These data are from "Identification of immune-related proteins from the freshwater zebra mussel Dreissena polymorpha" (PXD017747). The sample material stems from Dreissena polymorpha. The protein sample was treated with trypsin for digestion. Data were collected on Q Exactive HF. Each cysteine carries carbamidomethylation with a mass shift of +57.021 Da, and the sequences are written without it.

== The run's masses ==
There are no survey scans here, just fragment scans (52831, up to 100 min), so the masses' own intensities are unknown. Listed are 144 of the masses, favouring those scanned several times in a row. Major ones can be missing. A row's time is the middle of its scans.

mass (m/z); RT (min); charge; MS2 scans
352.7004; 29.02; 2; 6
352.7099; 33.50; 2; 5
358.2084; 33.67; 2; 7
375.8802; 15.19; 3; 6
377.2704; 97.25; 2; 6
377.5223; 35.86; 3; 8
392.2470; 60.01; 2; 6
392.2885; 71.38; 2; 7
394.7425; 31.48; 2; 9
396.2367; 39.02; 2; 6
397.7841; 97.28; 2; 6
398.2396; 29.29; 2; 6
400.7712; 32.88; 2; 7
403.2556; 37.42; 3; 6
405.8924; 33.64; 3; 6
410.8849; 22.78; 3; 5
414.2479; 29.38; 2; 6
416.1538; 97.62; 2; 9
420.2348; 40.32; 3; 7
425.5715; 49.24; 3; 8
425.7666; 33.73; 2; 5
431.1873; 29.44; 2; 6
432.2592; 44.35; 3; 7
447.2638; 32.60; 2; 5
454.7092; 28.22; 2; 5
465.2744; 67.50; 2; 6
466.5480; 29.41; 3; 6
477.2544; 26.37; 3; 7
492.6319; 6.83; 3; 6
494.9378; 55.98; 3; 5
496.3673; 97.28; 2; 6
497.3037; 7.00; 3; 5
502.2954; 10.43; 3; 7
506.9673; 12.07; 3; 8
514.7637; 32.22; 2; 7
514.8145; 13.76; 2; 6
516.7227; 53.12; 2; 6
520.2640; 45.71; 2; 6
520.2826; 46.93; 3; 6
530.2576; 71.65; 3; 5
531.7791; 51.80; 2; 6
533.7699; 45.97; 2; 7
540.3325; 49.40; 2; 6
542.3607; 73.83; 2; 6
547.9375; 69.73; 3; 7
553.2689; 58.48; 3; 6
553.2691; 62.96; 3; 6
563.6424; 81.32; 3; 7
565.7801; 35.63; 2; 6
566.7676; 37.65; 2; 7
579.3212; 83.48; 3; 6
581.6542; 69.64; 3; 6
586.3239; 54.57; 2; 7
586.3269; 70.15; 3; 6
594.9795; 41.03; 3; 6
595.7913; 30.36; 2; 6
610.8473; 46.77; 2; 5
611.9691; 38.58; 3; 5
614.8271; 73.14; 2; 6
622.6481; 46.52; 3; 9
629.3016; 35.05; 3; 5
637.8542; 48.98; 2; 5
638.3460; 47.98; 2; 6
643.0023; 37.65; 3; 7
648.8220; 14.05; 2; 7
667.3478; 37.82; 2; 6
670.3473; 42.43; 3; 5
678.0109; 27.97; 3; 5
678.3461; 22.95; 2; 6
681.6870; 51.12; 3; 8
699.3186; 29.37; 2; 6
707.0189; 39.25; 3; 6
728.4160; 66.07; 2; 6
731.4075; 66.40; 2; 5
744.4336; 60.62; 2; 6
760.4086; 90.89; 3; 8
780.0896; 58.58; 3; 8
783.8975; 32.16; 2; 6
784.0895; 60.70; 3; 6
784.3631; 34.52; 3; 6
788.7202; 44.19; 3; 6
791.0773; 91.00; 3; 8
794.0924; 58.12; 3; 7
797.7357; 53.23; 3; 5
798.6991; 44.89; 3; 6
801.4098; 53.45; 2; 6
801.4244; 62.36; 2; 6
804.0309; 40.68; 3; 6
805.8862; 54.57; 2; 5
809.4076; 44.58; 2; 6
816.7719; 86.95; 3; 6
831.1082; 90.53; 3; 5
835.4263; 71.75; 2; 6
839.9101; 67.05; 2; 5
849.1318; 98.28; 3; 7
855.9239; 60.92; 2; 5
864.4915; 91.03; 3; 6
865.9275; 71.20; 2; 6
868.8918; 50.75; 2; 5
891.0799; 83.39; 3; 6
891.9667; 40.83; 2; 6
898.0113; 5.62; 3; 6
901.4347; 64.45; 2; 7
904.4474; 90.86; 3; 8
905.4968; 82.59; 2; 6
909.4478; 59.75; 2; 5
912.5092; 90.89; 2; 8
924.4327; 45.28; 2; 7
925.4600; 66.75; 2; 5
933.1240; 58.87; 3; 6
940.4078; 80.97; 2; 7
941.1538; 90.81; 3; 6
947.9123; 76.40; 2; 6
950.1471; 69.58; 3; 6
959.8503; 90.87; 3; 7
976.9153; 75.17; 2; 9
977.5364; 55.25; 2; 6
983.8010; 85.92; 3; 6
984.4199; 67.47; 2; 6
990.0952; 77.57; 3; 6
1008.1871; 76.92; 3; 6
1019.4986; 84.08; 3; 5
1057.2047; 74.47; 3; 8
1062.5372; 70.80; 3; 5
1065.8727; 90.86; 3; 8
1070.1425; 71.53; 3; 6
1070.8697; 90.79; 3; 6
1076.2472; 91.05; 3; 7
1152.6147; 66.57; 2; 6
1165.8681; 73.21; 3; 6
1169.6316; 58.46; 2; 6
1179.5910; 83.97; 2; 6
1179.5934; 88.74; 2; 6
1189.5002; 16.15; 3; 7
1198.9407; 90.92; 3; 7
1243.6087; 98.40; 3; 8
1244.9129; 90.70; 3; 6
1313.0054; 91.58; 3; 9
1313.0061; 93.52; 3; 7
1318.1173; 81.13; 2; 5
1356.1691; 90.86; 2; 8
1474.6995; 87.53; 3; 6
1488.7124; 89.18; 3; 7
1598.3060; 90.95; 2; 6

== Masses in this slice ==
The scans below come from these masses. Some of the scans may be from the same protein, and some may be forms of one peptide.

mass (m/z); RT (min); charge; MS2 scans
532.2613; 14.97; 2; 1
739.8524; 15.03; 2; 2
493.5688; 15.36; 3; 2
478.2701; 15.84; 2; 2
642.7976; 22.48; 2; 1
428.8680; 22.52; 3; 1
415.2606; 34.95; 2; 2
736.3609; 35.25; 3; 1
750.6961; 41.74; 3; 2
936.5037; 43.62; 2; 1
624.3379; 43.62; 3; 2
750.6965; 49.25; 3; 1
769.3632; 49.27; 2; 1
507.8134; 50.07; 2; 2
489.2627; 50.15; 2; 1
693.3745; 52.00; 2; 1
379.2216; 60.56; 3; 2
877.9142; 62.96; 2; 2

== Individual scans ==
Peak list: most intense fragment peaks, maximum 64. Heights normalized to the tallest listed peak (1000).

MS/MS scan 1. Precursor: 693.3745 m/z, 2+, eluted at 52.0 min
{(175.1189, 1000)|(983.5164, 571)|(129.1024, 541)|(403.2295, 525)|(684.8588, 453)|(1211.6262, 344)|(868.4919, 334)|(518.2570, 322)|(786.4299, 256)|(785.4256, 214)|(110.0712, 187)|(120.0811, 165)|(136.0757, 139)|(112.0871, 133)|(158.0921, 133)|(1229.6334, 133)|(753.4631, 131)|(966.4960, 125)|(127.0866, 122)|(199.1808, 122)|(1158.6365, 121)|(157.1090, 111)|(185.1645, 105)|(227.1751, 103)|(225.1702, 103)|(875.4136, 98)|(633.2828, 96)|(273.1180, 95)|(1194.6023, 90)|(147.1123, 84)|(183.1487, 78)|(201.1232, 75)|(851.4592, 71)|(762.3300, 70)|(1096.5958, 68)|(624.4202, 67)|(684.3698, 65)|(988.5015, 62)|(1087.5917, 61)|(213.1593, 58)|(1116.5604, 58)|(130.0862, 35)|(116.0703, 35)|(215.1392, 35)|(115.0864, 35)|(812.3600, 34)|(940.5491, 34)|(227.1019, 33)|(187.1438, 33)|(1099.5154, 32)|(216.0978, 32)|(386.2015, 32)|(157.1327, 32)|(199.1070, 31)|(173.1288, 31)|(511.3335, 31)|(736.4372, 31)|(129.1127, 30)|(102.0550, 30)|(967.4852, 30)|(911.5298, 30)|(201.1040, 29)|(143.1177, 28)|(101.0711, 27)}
Possible sequences: {"RIQLLEDDLDR": "99%"}
Assignments: 101.0711 (imm(Q)) | 102.0550 (imm(E)) | 112.0871 (imm(R-NH3)) | 129.1127 (a1) | 157.1090 (y1-H2O) | 158.0921 (y1-NH3) | 175.1189 (y1) | 199.1808 (internal LL-CO) | 227.1751 (internal LL) | 273.1180 (y2-NH3) | 386.2015 (y3-NH3) | 403.2295 (y3) | 511.3335 (b4) | 518.2570 (y4) | 624.4202 (b5) | 633.2828 (y5) | 684.3698 (prec-H2O(2+)) | 684.8588 (prec-NH3(2+)) | 736.4372 (b6-NH3) | 753.4631 (b6) | 762.3300 (y6) | 851.4592 (b7-NH3) | 868.4919 (b7) | 875.4136 (y7) | 966.4960 (b8-NH3) | 983.5164 (b8) | 988.5015 (y8) | 1096.5958 (b9) | 1099.5154 (y9-NH3) | 1116.5604 (y9) | 1194.6023 (b10-NH3) | 1211.6262 (b10) | 1229.6334 (y10)

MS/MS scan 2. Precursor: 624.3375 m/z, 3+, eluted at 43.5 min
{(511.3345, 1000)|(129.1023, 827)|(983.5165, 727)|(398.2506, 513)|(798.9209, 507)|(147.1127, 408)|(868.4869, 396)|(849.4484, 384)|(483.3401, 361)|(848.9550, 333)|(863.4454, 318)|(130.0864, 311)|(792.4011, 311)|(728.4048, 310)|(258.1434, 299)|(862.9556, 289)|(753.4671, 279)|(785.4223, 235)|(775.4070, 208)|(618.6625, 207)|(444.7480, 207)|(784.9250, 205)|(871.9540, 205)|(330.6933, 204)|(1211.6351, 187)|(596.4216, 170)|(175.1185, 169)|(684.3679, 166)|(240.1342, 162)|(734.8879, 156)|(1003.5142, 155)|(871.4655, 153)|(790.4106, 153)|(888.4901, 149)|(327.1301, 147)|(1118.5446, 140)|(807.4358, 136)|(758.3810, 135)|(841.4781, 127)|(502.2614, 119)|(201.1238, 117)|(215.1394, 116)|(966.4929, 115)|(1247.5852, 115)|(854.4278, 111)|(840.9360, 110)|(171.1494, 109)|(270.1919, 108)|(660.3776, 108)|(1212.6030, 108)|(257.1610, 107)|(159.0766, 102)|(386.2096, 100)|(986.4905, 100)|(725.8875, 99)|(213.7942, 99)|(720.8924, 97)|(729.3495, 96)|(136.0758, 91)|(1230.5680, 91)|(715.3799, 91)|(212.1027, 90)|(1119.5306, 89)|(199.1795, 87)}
Against scan 1, this peptide measures about 485.26 Da heavier. Shared peaks include that scan's b4, b6, b7, b8 and b10. Shifted by that mass: scan 1's y1 to 660.3776 (y5 here), y3 to 888.4901 (y7 here), y4 to 1003.5142 (y8 here), y5 to 1118.5446 (y9 here), y6 to 1247.5852 (y10 here).
Possible sequences: {"RIQLLEDDLDRTQQK": "99%"}
Assignments: 129.1023 (y1-H2O) | 130.0864 (y1-NH3) | 147.1127 (y1) | 257.1610 (y2-H2O) | 258.1434 (y2-NH3) | 270.1919 (b2) | 330.6933 (y5(2+)) | 398.2506 (b3) | 444.7480 (y7(2+)) | 483.3401 (a4) | 502.2614 (y8(2+)) | 511.3345 (b4) | 618.6625 (prec-NH3(3+)) | 660.3776 (y5) | 684.3679 (b11(2+)) | 725.8875 (b12-H2O(2+)) | 734.8879 (b12(2+)) | 753.4671 (b6) | 758.3810 (y6-NH3) | 775.4070 (y6) | 790.4106 (b13-NH3(2+)) | 792.4011 (y13-H2O(2+)) | 798.9209 (b13(2+)) | 854.4278 (b14-NH3(2+)) | 862.9556 (b14(2+)) | 868.4869 (b7) | 871.4655 (y7-NH3) | 888.4901 (y7) | 966.4929 (b8-NH3) | 983.5165 (b8) | 986.4905 (y8-NH3) | 1003.5142 (y8) | 1118.5446 (y9) | 1211.6351 (b10) | 1230.5680 (y10-NH3) | 1247.5852 (y10)

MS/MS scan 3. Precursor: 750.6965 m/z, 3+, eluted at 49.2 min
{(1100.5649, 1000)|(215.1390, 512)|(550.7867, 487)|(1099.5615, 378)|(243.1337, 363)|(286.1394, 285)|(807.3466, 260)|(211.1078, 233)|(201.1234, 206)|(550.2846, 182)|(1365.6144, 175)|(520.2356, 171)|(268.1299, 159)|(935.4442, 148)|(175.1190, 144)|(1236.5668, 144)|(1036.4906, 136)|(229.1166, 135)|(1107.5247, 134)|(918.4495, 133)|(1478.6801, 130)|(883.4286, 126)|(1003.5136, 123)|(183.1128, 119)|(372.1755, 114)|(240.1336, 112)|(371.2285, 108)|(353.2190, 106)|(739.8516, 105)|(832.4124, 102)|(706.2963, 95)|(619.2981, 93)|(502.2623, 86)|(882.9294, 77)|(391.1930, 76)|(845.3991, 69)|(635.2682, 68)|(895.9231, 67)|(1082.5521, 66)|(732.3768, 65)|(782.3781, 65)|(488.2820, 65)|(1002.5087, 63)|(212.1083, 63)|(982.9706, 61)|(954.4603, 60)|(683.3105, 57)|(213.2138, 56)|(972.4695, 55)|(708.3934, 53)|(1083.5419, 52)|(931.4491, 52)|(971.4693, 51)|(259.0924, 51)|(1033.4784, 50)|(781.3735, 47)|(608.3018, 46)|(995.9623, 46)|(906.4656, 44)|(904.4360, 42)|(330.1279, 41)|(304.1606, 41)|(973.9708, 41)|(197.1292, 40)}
Possible sequences: no reliable match

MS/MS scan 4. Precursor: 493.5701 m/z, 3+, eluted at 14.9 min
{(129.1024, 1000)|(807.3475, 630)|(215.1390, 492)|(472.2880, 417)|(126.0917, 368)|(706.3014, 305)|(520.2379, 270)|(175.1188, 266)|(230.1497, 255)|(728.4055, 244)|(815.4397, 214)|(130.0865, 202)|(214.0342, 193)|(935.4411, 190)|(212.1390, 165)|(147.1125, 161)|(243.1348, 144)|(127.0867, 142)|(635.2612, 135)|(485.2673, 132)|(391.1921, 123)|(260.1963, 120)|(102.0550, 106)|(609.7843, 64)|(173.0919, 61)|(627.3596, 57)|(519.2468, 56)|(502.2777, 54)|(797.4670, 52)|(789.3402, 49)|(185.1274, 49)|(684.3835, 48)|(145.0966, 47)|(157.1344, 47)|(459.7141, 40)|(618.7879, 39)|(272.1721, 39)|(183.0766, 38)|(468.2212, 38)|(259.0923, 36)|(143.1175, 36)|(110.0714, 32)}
Possible sequences: {"LEEATKTADESER": "99%"}
Assignments: 102.0550 (imm(E)) | 175.1188 (y1) | 215.1390 (a2) | 243.1348 (b2) | 391.1921 (y3) | 459.7141 (y8-NH3(2+)) | 468.2212 (y8(2+)) | 520.2379 (y4) | 609.7843 (y11-H2O(2+)) | 618.7879 (y11(2+)) | 635.2612 (y5) | 706.3014 (y6) | 789.3402 (y7-H2O) | 807.3475 (y7) | 935.4411 (y8)

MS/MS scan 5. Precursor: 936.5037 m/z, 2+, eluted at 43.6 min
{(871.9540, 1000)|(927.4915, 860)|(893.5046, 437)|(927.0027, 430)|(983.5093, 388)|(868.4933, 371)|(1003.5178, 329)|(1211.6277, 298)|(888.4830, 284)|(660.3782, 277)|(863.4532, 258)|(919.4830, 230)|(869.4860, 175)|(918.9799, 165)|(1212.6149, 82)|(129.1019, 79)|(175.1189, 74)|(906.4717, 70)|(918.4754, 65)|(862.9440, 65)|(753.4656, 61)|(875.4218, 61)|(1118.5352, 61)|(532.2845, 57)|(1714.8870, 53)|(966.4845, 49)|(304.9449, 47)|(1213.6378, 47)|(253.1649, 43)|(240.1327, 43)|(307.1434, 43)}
Possible sequences: {"RIQLLEDDLDRTQQK at M+1": "90%"}
Assignments: 129.1019 (y1-H2O) | 253.1649 (b2-NH3) | 660.3782 (y5) | 753.4656 (b6) | 862.9440 (b14(2+)) | 863.4532 (b14(2+) 13C) | 868.4933 (b7) | 888.4830 (y7) | 927.0027 (prec-H2O(2+)) | 927.4915 (prec-NH3(2+)) | 966.4845 (b8-NH3) | 983.5093 (b8) | 1003.5178 (y8) | 1118.5352 (y9) | 1211.6277 (b10) | 1714.8870 (y14)

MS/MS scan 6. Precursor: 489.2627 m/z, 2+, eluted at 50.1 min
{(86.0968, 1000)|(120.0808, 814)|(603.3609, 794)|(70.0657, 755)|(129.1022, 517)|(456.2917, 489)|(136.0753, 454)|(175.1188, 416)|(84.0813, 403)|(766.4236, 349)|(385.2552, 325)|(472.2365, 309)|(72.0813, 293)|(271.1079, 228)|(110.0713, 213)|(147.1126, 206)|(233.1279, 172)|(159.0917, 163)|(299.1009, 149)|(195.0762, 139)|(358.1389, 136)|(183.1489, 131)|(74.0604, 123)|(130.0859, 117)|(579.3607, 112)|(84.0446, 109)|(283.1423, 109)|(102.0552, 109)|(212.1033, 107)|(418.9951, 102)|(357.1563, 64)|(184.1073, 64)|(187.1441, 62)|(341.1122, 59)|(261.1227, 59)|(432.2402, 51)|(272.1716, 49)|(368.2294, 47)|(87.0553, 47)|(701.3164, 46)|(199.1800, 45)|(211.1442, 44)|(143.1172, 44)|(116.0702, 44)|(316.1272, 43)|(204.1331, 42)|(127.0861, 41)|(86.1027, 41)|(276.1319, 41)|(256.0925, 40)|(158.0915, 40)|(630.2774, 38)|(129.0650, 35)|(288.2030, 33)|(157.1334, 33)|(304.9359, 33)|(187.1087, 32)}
Possible sequences: {"NPYFAPIR": "99%"}
Assignments: 70.0657 (imm(P)) | 86.0968 (imm(L/I)) | 87.0553 (a1) | 120.0808 (imm(F)) | 136.0753 (imm(Y)) | 158.0915 (y1-NH3) | 175.1188 (y1) | 183.1489 (internal PI-CO) | 184.1073 (a2) | 195.0762 (b2-NH3) | 211.1442 (internal PI) | 212.1033 (b2) | 233.1279 (internal PY-CO) | 261.1227 (internal PY) | 288.2030 (y2) | 357.1563 (b3-H2O) | 358.1389 (b3-NH3) | 368.2294 (y3-NH3) | 385.2552 (y3) | 432.2402 (y7(2+)) | 456.2917 (y4) | 603.3609 (y5) | 766.4236 (y6)

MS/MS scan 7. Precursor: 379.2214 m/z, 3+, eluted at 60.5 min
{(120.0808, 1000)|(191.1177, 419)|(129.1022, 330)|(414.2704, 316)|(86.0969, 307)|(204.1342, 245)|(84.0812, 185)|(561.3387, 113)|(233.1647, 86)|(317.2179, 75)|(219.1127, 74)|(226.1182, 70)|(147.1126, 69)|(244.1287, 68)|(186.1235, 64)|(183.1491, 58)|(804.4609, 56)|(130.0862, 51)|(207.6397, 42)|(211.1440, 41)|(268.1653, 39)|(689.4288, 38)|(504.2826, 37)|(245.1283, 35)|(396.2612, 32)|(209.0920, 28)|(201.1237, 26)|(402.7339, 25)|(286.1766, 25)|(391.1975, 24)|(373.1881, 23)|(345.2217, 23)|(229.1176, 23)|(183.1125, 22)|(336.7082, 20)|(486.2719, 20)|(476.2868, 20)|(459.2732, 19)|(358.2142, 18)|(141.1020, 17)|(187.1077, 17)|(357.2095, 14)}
Possible sequences: {"KDEHIVPIGK": "98%"}
Assignments: 84.0812 (imm(K-NH3)) | 86.0969 (imm(L/I)) | 129.1022 (y1-H2O) | 130.0862 (y1-NH3) | 147.1126 (y1) | 186.1235 (y2-H2O) | 187.1077 (y2-NH3) | 204.1342 (y2) | 207.6397 (y4(2+)) | 226.1182 (b2-H2O) | 244.1287 (b2) | 268.1653 (internal PIG) | 317.2179 (y3) | 396.2612 (y4-H2O) | 414.2704 (y4) | 486.2719 (b9-H2O(2+)) | 504.2826 (y9(2+))

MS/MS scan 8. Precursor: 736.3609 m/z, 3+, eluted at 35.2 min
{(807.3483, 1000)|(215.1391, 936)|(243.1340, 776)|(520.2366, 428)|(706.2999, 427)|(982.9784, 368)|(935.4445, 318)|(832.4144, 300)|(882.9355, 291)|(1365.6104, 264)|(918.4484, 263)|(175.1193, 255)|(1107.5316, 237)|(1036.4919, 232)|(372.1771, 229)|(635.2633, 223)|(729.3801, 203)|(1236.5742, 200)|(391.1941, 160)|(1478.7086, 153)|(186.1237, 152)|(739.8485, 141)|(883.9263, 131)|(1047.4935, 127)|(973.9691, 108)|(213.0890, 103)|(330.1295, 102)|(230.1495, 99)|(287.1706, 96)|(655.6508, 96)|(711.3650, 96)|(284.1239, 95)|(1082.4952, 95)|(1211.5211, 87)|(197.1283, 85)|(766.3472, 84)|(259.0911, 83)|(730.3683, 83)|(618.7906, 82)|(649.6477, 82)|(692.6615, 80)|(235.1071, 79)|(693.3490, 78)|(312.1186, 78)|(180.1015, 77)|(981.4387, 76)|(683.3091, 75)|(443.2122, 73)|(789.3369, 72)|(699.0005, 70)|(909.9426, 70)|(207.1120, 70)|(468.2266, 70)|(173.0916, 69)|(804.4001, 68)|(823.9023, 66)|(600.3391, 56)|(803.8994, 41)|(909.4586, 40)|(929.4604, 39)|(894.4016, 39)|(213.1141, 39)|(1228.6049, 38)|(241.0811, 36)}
Compared with scan 4, the neutral mass is about 728.37 Da heavier. The peaks in common include that scan's y3, y4, y5, y6, y7, y8, y8(2+) and y11(2+).
Possible sequences: {"LEEATGKLEEATKTADESER": "99%"}
Assignments: 173.0916 (internal AT) | 175.1193 (y1) | 186.1237 (internal GK) | 215.1391 (a2) | 230.1495 (internal TK) | 241.0811 (internal EE-H2O) | 243.1340 (b2) | 259.0911 (internal EE) | 287.1706 (internal TGK) | 312.1186 (internal EEA-H2O) | 330.1295 (internal EEA) | 372.1771 (b3) | 391.1941 (y3) | 443.2122 (b4) | 468.2266 (y8(2+)) | 520.2366 (y4) | 618.7906 (y11(2+)) | 635.2633 (y5) | 655.6508 (y18(3+)) | 683.3091 (y12(2+)) | 706.2999 (y6) | 711.3650 (b7-H2O) | 729.3801 (b7) | 739.8485 (y13(2+)) | 789.3369 (y7-H2O) | 803.8994 (y14(2+)) | 804.4001 (y14(2+) 13C) | 807.3483 (y7) | 823.9023 (y15-NH3(2+)) | 832.4144 (y15(2+)) | 882.9355 (y16(2+)) | 909.4586 (y17-H2O(2+)) | 909.9426 (y17-NH3(2+)) | 918.4484 (y17(2+)) | 935.4445 (y8) | 973.9691 (y18-H2O(2+)) | 982.9784 (y18(2+)) | 1036.4919 (y9) | 1047.4935 (y19(2+)) | 1107.5316 (y10) | 1236.5742 (y11) | 1365.6104 (y12) | 1478.7086 (y13)

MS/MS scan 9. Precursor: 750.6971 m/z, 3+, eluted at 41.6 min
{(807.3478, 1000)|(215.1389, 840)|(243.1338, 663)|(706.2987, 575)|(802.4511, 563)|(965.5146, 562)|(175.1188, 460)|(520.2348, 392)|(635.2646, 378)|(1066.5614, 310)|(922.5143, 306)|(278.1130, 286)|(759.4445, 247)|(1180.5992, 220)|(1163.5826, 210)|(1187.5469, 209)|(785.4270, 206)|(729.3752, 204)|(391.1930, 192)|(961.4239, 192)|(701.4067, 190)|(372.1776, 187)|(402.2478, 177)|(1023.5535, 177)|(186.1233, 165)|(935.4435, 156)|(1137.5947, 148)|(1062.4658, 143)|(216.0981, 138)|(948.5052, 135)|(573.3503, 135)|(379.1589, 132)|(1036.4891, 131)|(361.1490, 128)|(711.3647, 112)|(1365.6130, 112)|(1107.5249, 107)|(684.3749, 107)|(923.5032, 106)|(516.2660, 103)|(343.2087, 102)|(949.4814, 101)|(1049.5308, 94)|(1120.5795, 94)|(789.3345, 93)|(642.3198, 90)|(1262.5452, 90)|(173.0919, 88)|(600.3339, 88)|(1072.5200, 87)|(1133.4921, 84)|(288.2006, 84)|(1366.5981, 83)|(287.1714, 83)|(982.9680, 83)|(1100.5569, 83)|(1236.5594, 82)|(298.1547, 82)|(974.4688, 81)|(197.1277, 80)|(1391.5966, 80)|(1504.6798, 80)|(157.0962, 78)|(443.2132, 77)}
Possible sequences: unassigned

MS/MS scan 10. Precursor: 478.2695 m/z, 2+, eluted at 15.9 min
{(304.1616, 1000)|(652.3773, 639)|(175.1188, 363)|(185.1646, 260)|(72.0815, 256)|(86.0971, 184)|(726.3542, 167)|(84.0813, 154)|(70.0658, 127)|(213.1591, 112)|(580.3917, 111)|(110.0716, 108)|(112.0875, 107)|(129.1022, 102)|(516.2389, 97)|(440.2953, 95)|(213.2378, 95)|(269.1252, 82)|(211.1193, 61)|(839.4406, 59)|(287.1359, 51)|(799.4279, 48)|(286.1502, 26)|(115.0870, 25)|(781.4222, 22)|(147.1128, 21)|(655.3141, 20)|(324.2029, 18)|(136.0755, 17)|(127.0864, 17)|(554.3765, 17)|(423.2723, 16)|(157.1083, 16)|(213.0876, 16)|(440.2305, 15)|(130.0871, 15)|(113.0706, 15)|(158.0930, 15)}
Possible sequences: {"RTSPPLER": "40%", "something else": "60%"}
Assignments: 70.0658 (imm(P)) | 86.0971 (imm(L/I)) | 112.0875 (imm(R-NH3)) | 157.1083 (y1-H2O) | 158.0930 (y1-NH3) | 175.1188 (y1) | 286.1502 (y2-H2O) | 287.1359 (y2-NH3) | 304.1616 (y2) | 652.3773 (b6) | 781.4222 (b7) | 799.4279 (y7)

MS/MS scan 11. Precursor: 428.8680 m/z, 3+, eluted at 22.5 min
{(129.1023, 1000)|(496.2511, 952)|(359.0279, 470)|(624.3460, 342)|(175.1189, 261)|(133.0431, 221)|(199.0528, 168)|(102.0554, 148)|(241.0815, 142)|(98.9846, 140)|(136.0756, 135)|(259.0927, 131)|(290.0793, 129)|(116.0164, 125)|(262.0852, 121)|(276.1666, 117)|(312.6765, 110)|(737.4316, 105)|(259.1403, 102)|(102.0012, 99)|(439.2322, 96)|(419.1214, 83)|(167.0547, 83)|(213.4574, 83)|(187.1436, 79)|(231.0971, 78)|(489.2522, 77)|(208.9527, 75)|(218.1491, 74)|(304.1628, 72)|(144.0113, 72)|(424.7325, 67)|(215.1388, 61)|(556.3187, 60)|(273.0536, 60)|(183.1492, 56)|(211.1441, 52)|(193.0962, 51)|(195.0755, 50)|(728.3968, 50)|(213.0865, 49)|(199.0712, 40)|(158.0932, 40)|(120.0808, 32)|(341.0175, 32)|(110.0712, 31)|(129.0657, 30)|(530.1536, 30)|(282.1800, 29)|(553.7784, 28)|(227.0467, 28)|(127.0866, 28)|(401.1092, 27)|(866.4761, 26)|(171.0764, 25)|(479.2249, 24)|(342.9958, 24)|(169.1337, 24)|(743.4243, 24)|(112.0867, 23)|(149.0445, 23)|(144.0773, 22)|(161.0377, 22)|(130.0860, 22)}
Possible sequences: {"CEEEIKGYTR": "99%"}
Assignments: 102.0554 (imm(E)) | 112.0867 (imm(R-NH3)) | 133.0431 (a1) | 136.0756 (imm(Y)) | 158.0932 (y1-NH3) | 175.1189 (y1) | 231.0971 (internal EE-CO) | 241.0815 (internal EE-H2O) | 259.0927 (internal EE) | 259.1403 (y2-NH3) | 262.0852 (a2) | 276.1666 (y2) | 290.0793 (b2) | 304.1628 (y5-NH3(2+)) | 312.6765 (y5(2+)) | 401.1092 (b3-H2O) | 419.1214 (b3) | 424.7325 (y7-H2O(2+)) | 439.2322 (y3) | 479.2249 (y4-NH3) | 489.2522 (y8-H2O(2+)) | 496.2511 (y4) | 530.1536 (b4-H2O) | 553.7784 (y9-H2O(2+)) | 624.3460 (y5) | 737.4316 (y6) | 866.4761 (y7)

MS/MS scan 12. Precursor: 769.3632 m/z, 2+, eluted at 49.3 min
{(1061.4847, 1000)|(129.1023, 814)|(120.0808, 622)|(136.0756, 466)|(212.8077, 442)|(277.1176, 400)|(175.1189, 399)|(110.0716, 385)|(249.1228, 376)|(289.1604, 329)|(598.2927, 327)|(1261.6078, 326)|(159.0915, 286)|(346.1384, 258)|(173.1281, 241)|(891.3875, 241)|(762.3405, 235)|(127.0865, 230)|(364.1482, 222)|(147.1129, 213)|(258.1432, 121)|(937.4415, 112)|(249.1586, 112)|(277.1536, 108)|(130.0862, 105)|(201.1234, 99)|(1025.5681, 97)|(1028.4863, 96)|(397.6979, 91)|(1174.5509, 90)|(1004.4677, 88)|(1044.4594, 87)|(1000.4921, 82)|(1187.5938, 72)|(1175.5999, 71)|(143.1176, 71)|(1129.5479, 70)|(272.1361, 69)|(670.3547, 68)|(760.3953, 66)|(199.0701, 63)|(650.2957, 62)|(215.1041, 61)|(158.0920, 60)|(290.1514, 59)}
Possible sequences: {"FESIGLENTEENR": "99%"}
Assignments: 120.0808 (imm(F)) | 158.0920 (y1-NH3) | 173.1281 (internal SI-CO) | 175.1189 (y1) | 201.1234 (internal SI) | 249.1228 (a2) | 258.1432 (internal SIG) | 272.1361 (y2-NH3) | 277.1176 (b2) | 289.1604 (y2) | 346.1384 (b3-H2O) | 364.1482 (b3) | 762.3405 (y6) | 891.3875 (y7) | 1004.4677 (y8) | 1044.4594 (y9-NH3) | 1061.4847 (y9) | 1174.5509 (y10) | 1261.6078 (y11)

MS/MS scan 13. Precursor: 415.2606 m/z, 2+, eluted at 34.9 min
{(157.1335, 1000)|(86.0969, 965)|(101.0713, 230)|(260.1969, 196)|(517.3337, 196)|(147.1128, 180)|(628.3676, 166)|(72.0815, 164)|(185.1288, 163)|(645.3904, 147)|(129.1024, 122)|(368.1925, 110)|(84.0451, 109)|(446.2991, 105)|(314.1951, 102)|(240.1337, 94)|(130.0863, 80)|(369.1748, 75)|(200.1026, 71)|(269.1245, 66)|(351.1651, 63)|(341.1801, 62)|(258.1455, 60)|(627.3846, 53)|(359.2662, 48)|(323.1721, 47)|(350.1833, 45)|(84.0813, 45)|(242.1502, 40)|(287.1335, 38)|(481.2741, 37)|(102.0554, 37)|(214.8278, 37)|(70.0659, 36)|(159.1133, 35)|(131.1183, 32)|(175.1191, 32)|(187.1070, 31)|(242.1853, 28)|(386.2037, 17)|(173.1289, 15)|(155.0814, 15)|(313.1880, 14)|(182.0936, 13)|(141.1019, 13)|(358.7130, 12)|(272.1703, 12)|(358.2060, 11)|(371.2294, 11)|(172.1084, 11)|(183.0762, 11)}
Possible sequences: {"ALQASVLK": "99%"}
Assignments: 72.0815 (imm(V)) | 84.0451 (imm(Q-NH3)) | 84.0813 (imm(K-NH3)) | 86.0969 (imm(L/I)) | 101.0713 (imm(Q)) | 129.1024 (y1-H2O) | 130.0863 (y1-NH3) | 147.1128 (y1) | 157.1335 (a2) | 159.1133 (internal SV-CO) | 172.1084 (internal QA-CO) | 185.1288 (b2) | 187.1070 (internal SV) | 200.1026 (internal QA) | 240.1337 (internal ASV-H2O) | 242.1502 (internal LQ) | 242.1853 (y2-H2O) | 258.1455 (internal ASV) | 260.1969 (y2) | 269.1245 (internal QAS-H2O) | 287.1335 (internal QAS) | 313.1880 (b3) | 314.1951 (y6-H2O(2+)) | 359.2662 (y3) | 371.2294 (y7-NH3(2+)) | 386.2037 (internal QASV) | 446.2991 (y4) | 517.3337 (y5) | 627.3846 (y6-H2O) | 628.3676 (y6-NH3) | 645.3904 (y6)

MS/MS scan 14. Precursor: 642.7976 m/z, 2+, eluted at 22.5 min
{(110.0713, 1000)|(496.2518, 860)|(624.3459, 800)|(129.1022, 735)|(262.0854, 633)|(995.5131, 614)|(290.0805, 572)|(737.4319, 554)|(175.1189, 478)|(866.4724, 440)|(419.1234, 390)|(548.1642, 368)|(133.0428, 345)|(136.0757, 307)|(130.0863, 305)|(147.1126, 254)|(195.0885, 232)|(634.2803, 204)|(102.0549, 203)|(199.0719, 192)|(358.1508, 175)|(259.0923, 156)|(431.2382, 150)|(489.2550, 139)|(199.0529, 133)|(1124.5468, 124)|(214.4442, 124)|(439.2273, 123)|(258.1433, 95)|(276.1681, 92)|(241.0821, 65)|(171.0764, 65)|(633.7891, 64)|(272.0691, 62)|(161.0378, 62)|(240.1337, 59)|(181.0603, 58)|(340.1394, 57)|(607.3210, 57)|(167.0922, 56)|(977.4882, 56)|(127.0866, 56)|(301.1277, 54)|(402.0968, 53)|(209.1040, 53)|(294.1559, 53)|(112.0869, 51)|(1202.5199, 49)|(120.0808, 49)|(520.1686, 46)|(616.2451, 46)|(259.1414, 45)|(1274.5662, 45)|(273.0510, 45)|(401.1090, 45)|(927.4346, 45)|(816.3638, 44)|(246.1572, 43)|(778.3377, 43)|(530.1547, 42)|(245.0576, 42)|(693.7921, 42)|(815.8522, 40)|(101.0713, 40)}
Same neutral mass as scan 11, at another charge and at about the same time. Recurring here: that scan's b3, y1, y2, y3, y4, y5, y6 and y7.
Possible sequences: {"CEEEIKGYTR": "99%"}
Assignments: 102.0549 (imm(E)) | 112.0869 (imm(R-NH3)) | 133.0428 (a1) | 136.0757 (imm(Y)) | 175.1189 (y1) | 241.0821 (internal EE-H2O) | 259.0923 (internal EE) | 259.1414 (y2-NH3) | 262.0854 (a2) | 272.0691 (b2-H2O) | 276.1681 (y2) | 290.0805 (b2) | 401.1090 (b3-H2O) | 419.1234 (b3) | 439.2273 (y3) | 489.2550 (y8-H2O(2+)) | 496.2518 (y4) | 520.1686 (a4) | 530.1547 (b4-H2O) | 548.1642 (b4) | 607.3210 (y5-NH3) | 624.3459 (y5) | 633.7891 (prec-H2O(2+)) | 634.2803 (prec-NH3(2+)) | 737.4319 (y6) | 866.4724 (y7) | 995.5131 (y8) | 1124.5468 (y9)

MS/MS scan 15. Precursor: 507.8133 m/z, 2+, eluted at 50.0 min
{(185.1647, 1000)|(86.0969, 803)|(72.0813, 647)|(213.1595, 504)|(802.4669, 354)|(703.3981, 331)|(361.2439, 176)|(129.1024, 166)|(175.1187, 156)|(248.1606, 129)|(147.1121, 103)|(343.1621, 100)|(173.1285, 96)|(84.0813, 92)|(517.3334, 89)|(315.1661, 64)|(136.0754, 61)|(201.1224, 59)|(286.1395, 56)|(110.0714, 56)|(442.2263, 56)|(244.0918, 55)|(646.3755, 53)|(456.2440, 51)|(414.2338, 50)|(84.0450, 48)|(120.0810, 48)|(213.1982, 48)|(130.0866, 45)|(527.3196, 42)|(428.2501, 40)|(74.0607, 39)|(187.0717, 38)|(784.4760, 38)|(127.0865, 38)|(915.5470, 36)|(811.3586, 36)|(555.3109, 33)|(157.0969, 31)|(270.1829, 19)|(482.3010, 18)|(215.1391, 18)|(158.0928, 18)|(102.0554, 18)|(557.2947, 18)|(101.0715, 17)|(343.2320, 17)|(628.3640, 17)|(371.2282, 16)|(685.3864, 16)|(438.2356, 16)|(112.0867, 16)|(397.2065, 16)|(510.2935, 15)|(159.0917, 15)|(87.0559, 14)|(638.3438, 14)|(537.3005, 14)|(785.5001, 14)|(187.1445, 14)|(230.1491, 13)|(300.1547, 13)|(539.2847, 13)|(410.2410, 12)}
Possible sequences: {"(carb)-LEAVVVTIK": "50%", "(carb)-LEAVVVITK": "10%", "something else": "40%"}
Assignments (top candidate): 72.0813 (imm(V)) | 74.0607 (imm(T)) | 84.0450 (imm(E-H2O)) | 84.0813 (imm(K-NH3)) | 86.0969 (imm(L/I)) | 102.0554 (imm(E)) | 129.1024 (a1) | 130.0866 (y1-NH3) | 147.1121 (y1) | 157.0969 (b1) | 270.1829 (internal AVV) | 286.1395 (b2) | 300.1547 (internal EAV) | 343.2320 (y3-H2O) | 361.2439 (y3) | 428.2501 (a4) | 438.2356 (b4-H2O) | 456.2440 (b4) | 527.3196 (a5) | 537.3005 (b5-H2O) | 555.3109 (b5)

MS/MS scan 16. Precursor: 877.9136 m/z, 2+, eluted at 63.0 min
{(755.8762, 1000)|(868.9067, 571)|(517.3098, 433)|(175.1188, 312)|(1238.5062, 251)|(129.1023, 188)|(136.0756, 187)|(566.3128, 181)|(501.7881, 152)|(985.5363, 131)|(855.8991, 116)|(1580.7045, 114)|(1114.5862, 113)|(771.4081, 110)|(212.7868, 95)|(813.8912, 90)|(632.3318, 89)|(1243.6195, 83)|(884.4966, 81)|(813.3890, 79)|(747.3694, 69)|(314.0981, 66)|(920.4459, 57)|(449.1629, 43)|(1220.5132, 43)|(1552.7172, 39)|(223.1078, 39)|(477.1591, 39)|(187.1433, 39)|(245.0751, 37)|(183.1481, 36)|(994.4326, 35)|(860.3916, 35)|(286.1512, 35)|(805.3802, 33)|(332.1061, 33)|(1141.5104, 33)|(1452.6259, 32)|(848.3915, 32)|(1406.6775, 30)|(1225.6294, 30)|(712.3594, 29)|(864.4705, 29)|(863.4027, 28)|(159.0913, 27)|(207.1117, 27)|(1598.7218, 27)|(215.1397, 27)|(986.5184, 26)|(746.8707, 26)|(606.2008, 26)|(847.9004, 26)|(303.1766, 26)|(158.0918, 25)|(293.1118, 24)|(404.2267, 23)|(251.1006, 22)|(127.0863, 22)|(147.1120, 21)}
Possible sequences: {"EDSYEETIRDLTQR": "99%"}
Assignments: 136.0756 (imm(Y)) | 158.0918 (y1-NH3) | 175.1188 (y1) | 187.1433 (internal TI-CO) | 215.1397 (internal TI) | 223.1078 (internal SY-CO) | 245.0751 (b2) | 251.1006 (internal SY) | 286.1512 (y2-NH3) | 293.1118 (internal YE) | 303.1766 (y2) | 314.0981 (b3-H2O) | 332.1061 (b3) | 404.2267 (y3) | 477.1591 (b4-H2O) | 501.7881 (y8(2+)) | 517.3098 (y4) | 566.3128 (y9(2+)) | 606.2008 (b5-H2O) | 632.3318 (y5) | 712.3594 (y11(2+)) | 746.8707 (y12-H2O(2+)) | 747.3694 (y12-NH3(2+)) | 755.8762 (y12(2+)) | 771.4081 (y6-NH3) | 813.3890 (y13(2+)) | 813.8912 (y13(2+) 13C) | 868.9067 (prec-H2O(2+)) | 884.4966 (y7-NH3) | 985.5363 (y8-NH3) | 1114.5862 (y9-NH3) | 1220.5132 (b10-H2O) | 1238.5062 (b10) | 1243.6195 (y10-NH3) | 1406.6775 (y11-NH3) | 1452.6259 (b12) | 1552.7172 (a13) | 1580.7045 (b13)

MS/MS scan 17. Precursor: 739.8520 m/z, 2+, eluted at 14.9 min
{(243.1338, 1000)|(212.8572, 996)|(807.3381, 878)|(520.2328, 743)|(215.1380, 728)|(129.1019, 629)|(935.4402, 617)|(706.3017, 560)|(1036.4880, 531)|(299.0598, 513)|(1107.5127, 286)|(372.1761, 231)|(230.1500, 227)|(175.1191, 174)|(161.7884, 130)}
Same neutral mass as scan 4, at another charge and at about the same time. Shared peaks include scan 4's b2, y1, y4, y6, y7 and y8.
Possible sequences: {"LEEATKTADESER": "99%"}
Assignments: 175.1191 (y1) | 215.1380 (a2) | 230.1500 (internal TK) | 243.1338 (b2) | 372.1761 (b3) | 520.2328 (y4) | 706.3017 (y6) | 807.3381 (y7) | 935.4402 (y8) | 1036.4880 (y9) | 1107.5127 (y10)

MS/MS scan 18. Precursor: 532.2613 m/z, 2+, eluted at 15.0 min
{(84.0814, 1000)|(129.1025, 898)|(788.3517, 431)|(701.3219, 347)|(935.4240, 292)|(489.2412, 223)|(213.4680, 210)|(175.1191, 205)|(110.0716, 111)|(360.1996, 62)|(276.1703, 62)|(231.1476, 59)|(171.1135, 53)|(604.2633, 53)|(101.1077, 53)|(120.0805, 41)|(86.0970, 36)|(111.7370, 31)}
Possible sequences: {"KFSPDENAR": "99%"}
Assignments: 84.0814 (imm(K-NH3)) | 101.1077 (a1) | 120.0805 (imm(F)) | 175.1191 (y1) | 276.1703 (b2) | 360.1996 (y3) | 489.2412 (y4) | 604.2633 (y5) | 701.3219 (y6) | 788.3517 (y7) | 935.4240 (y8)

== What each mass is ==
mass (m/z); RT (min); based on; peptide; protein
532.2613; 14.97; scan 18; KFSPDENAR; Fructose-bisphosphate aldolase (A0A9D4N9G8)
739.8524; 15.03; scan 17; LEEATKTADESER; Tropomyosin (A0A9D4QRY0)
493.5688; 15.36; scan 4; LEEATKTADESER; Tropomyosin (A0A9D4QRY0)
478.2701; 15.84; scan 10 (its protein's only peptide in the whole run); RTSPPLER (only a guess); Uncharacterized protein (A0A9D4KPB7), if the peptide is right (rests on one peptide)
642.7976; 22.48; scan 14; CEEEIKGYTR; Tropomyosin (A0A9D4QRY0)
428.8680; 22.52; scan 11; CEEEIKGYTR; Tropomyosin (A0A9D4QRY0)
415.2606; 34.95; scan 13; ALQASVLK; Fructose-bisphosphate aldolase (A0A9D4N9G8)
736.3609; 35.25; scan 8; LEEATGKLEEATKTADESER; Tropomyosin (A0A9D4QRY0)
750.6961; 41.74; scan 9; unknown; -
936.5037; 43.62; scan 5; RIQLLEDDLDRTQQK at M+1; Tropomyosin (A0A9D4QRY0)
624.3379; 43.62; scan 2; RIQLLEDDLDRTQQK; Tropomyosin (A0A9D4QRY0)
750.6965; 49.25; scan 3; unknown; -
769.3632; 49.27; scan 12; FESIGLENTEENR; Fructose-bisphosphate aldolase (A0A9D4N9G8)
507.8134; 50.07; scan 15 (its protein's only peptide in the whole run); (carb)-LEAVVVTIK (uncertain); Macro domain-containing protein (A0A9D4R0L9), if the peptide is right (rests on one peptide)
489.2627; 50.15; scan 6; NPYFAPIR; Adenylosuccinate lyase (A0A9D4LRW3)
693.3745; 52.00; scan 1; RIQLLEDDLDR; Tropomyosin (A0A9D4QRY0)
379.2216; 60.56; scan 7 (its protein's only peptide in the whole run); KDEHIVPIGK; Anaphase-promoting complex subunit 15 (A0A9D4QT41) (rests on one peptide)
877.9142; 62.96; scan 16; EDSYEETIRDLTQR; Tropomyosin (A0A9D4QRY0)

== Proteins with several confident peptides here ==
- Scans 1, 2, 4, 5, 8, 11, 14, 16 and 17: 6 peptides of Tropomyosin (DPMN_114642, A0A9D4QRY0). These scans cover residues 81-125 and 218-231 of its 284 residues.
- Scans 12, 13 and 18: 3 peptides of Fructose-bisphosphate aldolase (DPMN_014595, A0A9D4N9G8). These scans cover residues 44-56, 243-251 and 306-313 of its 365 residues.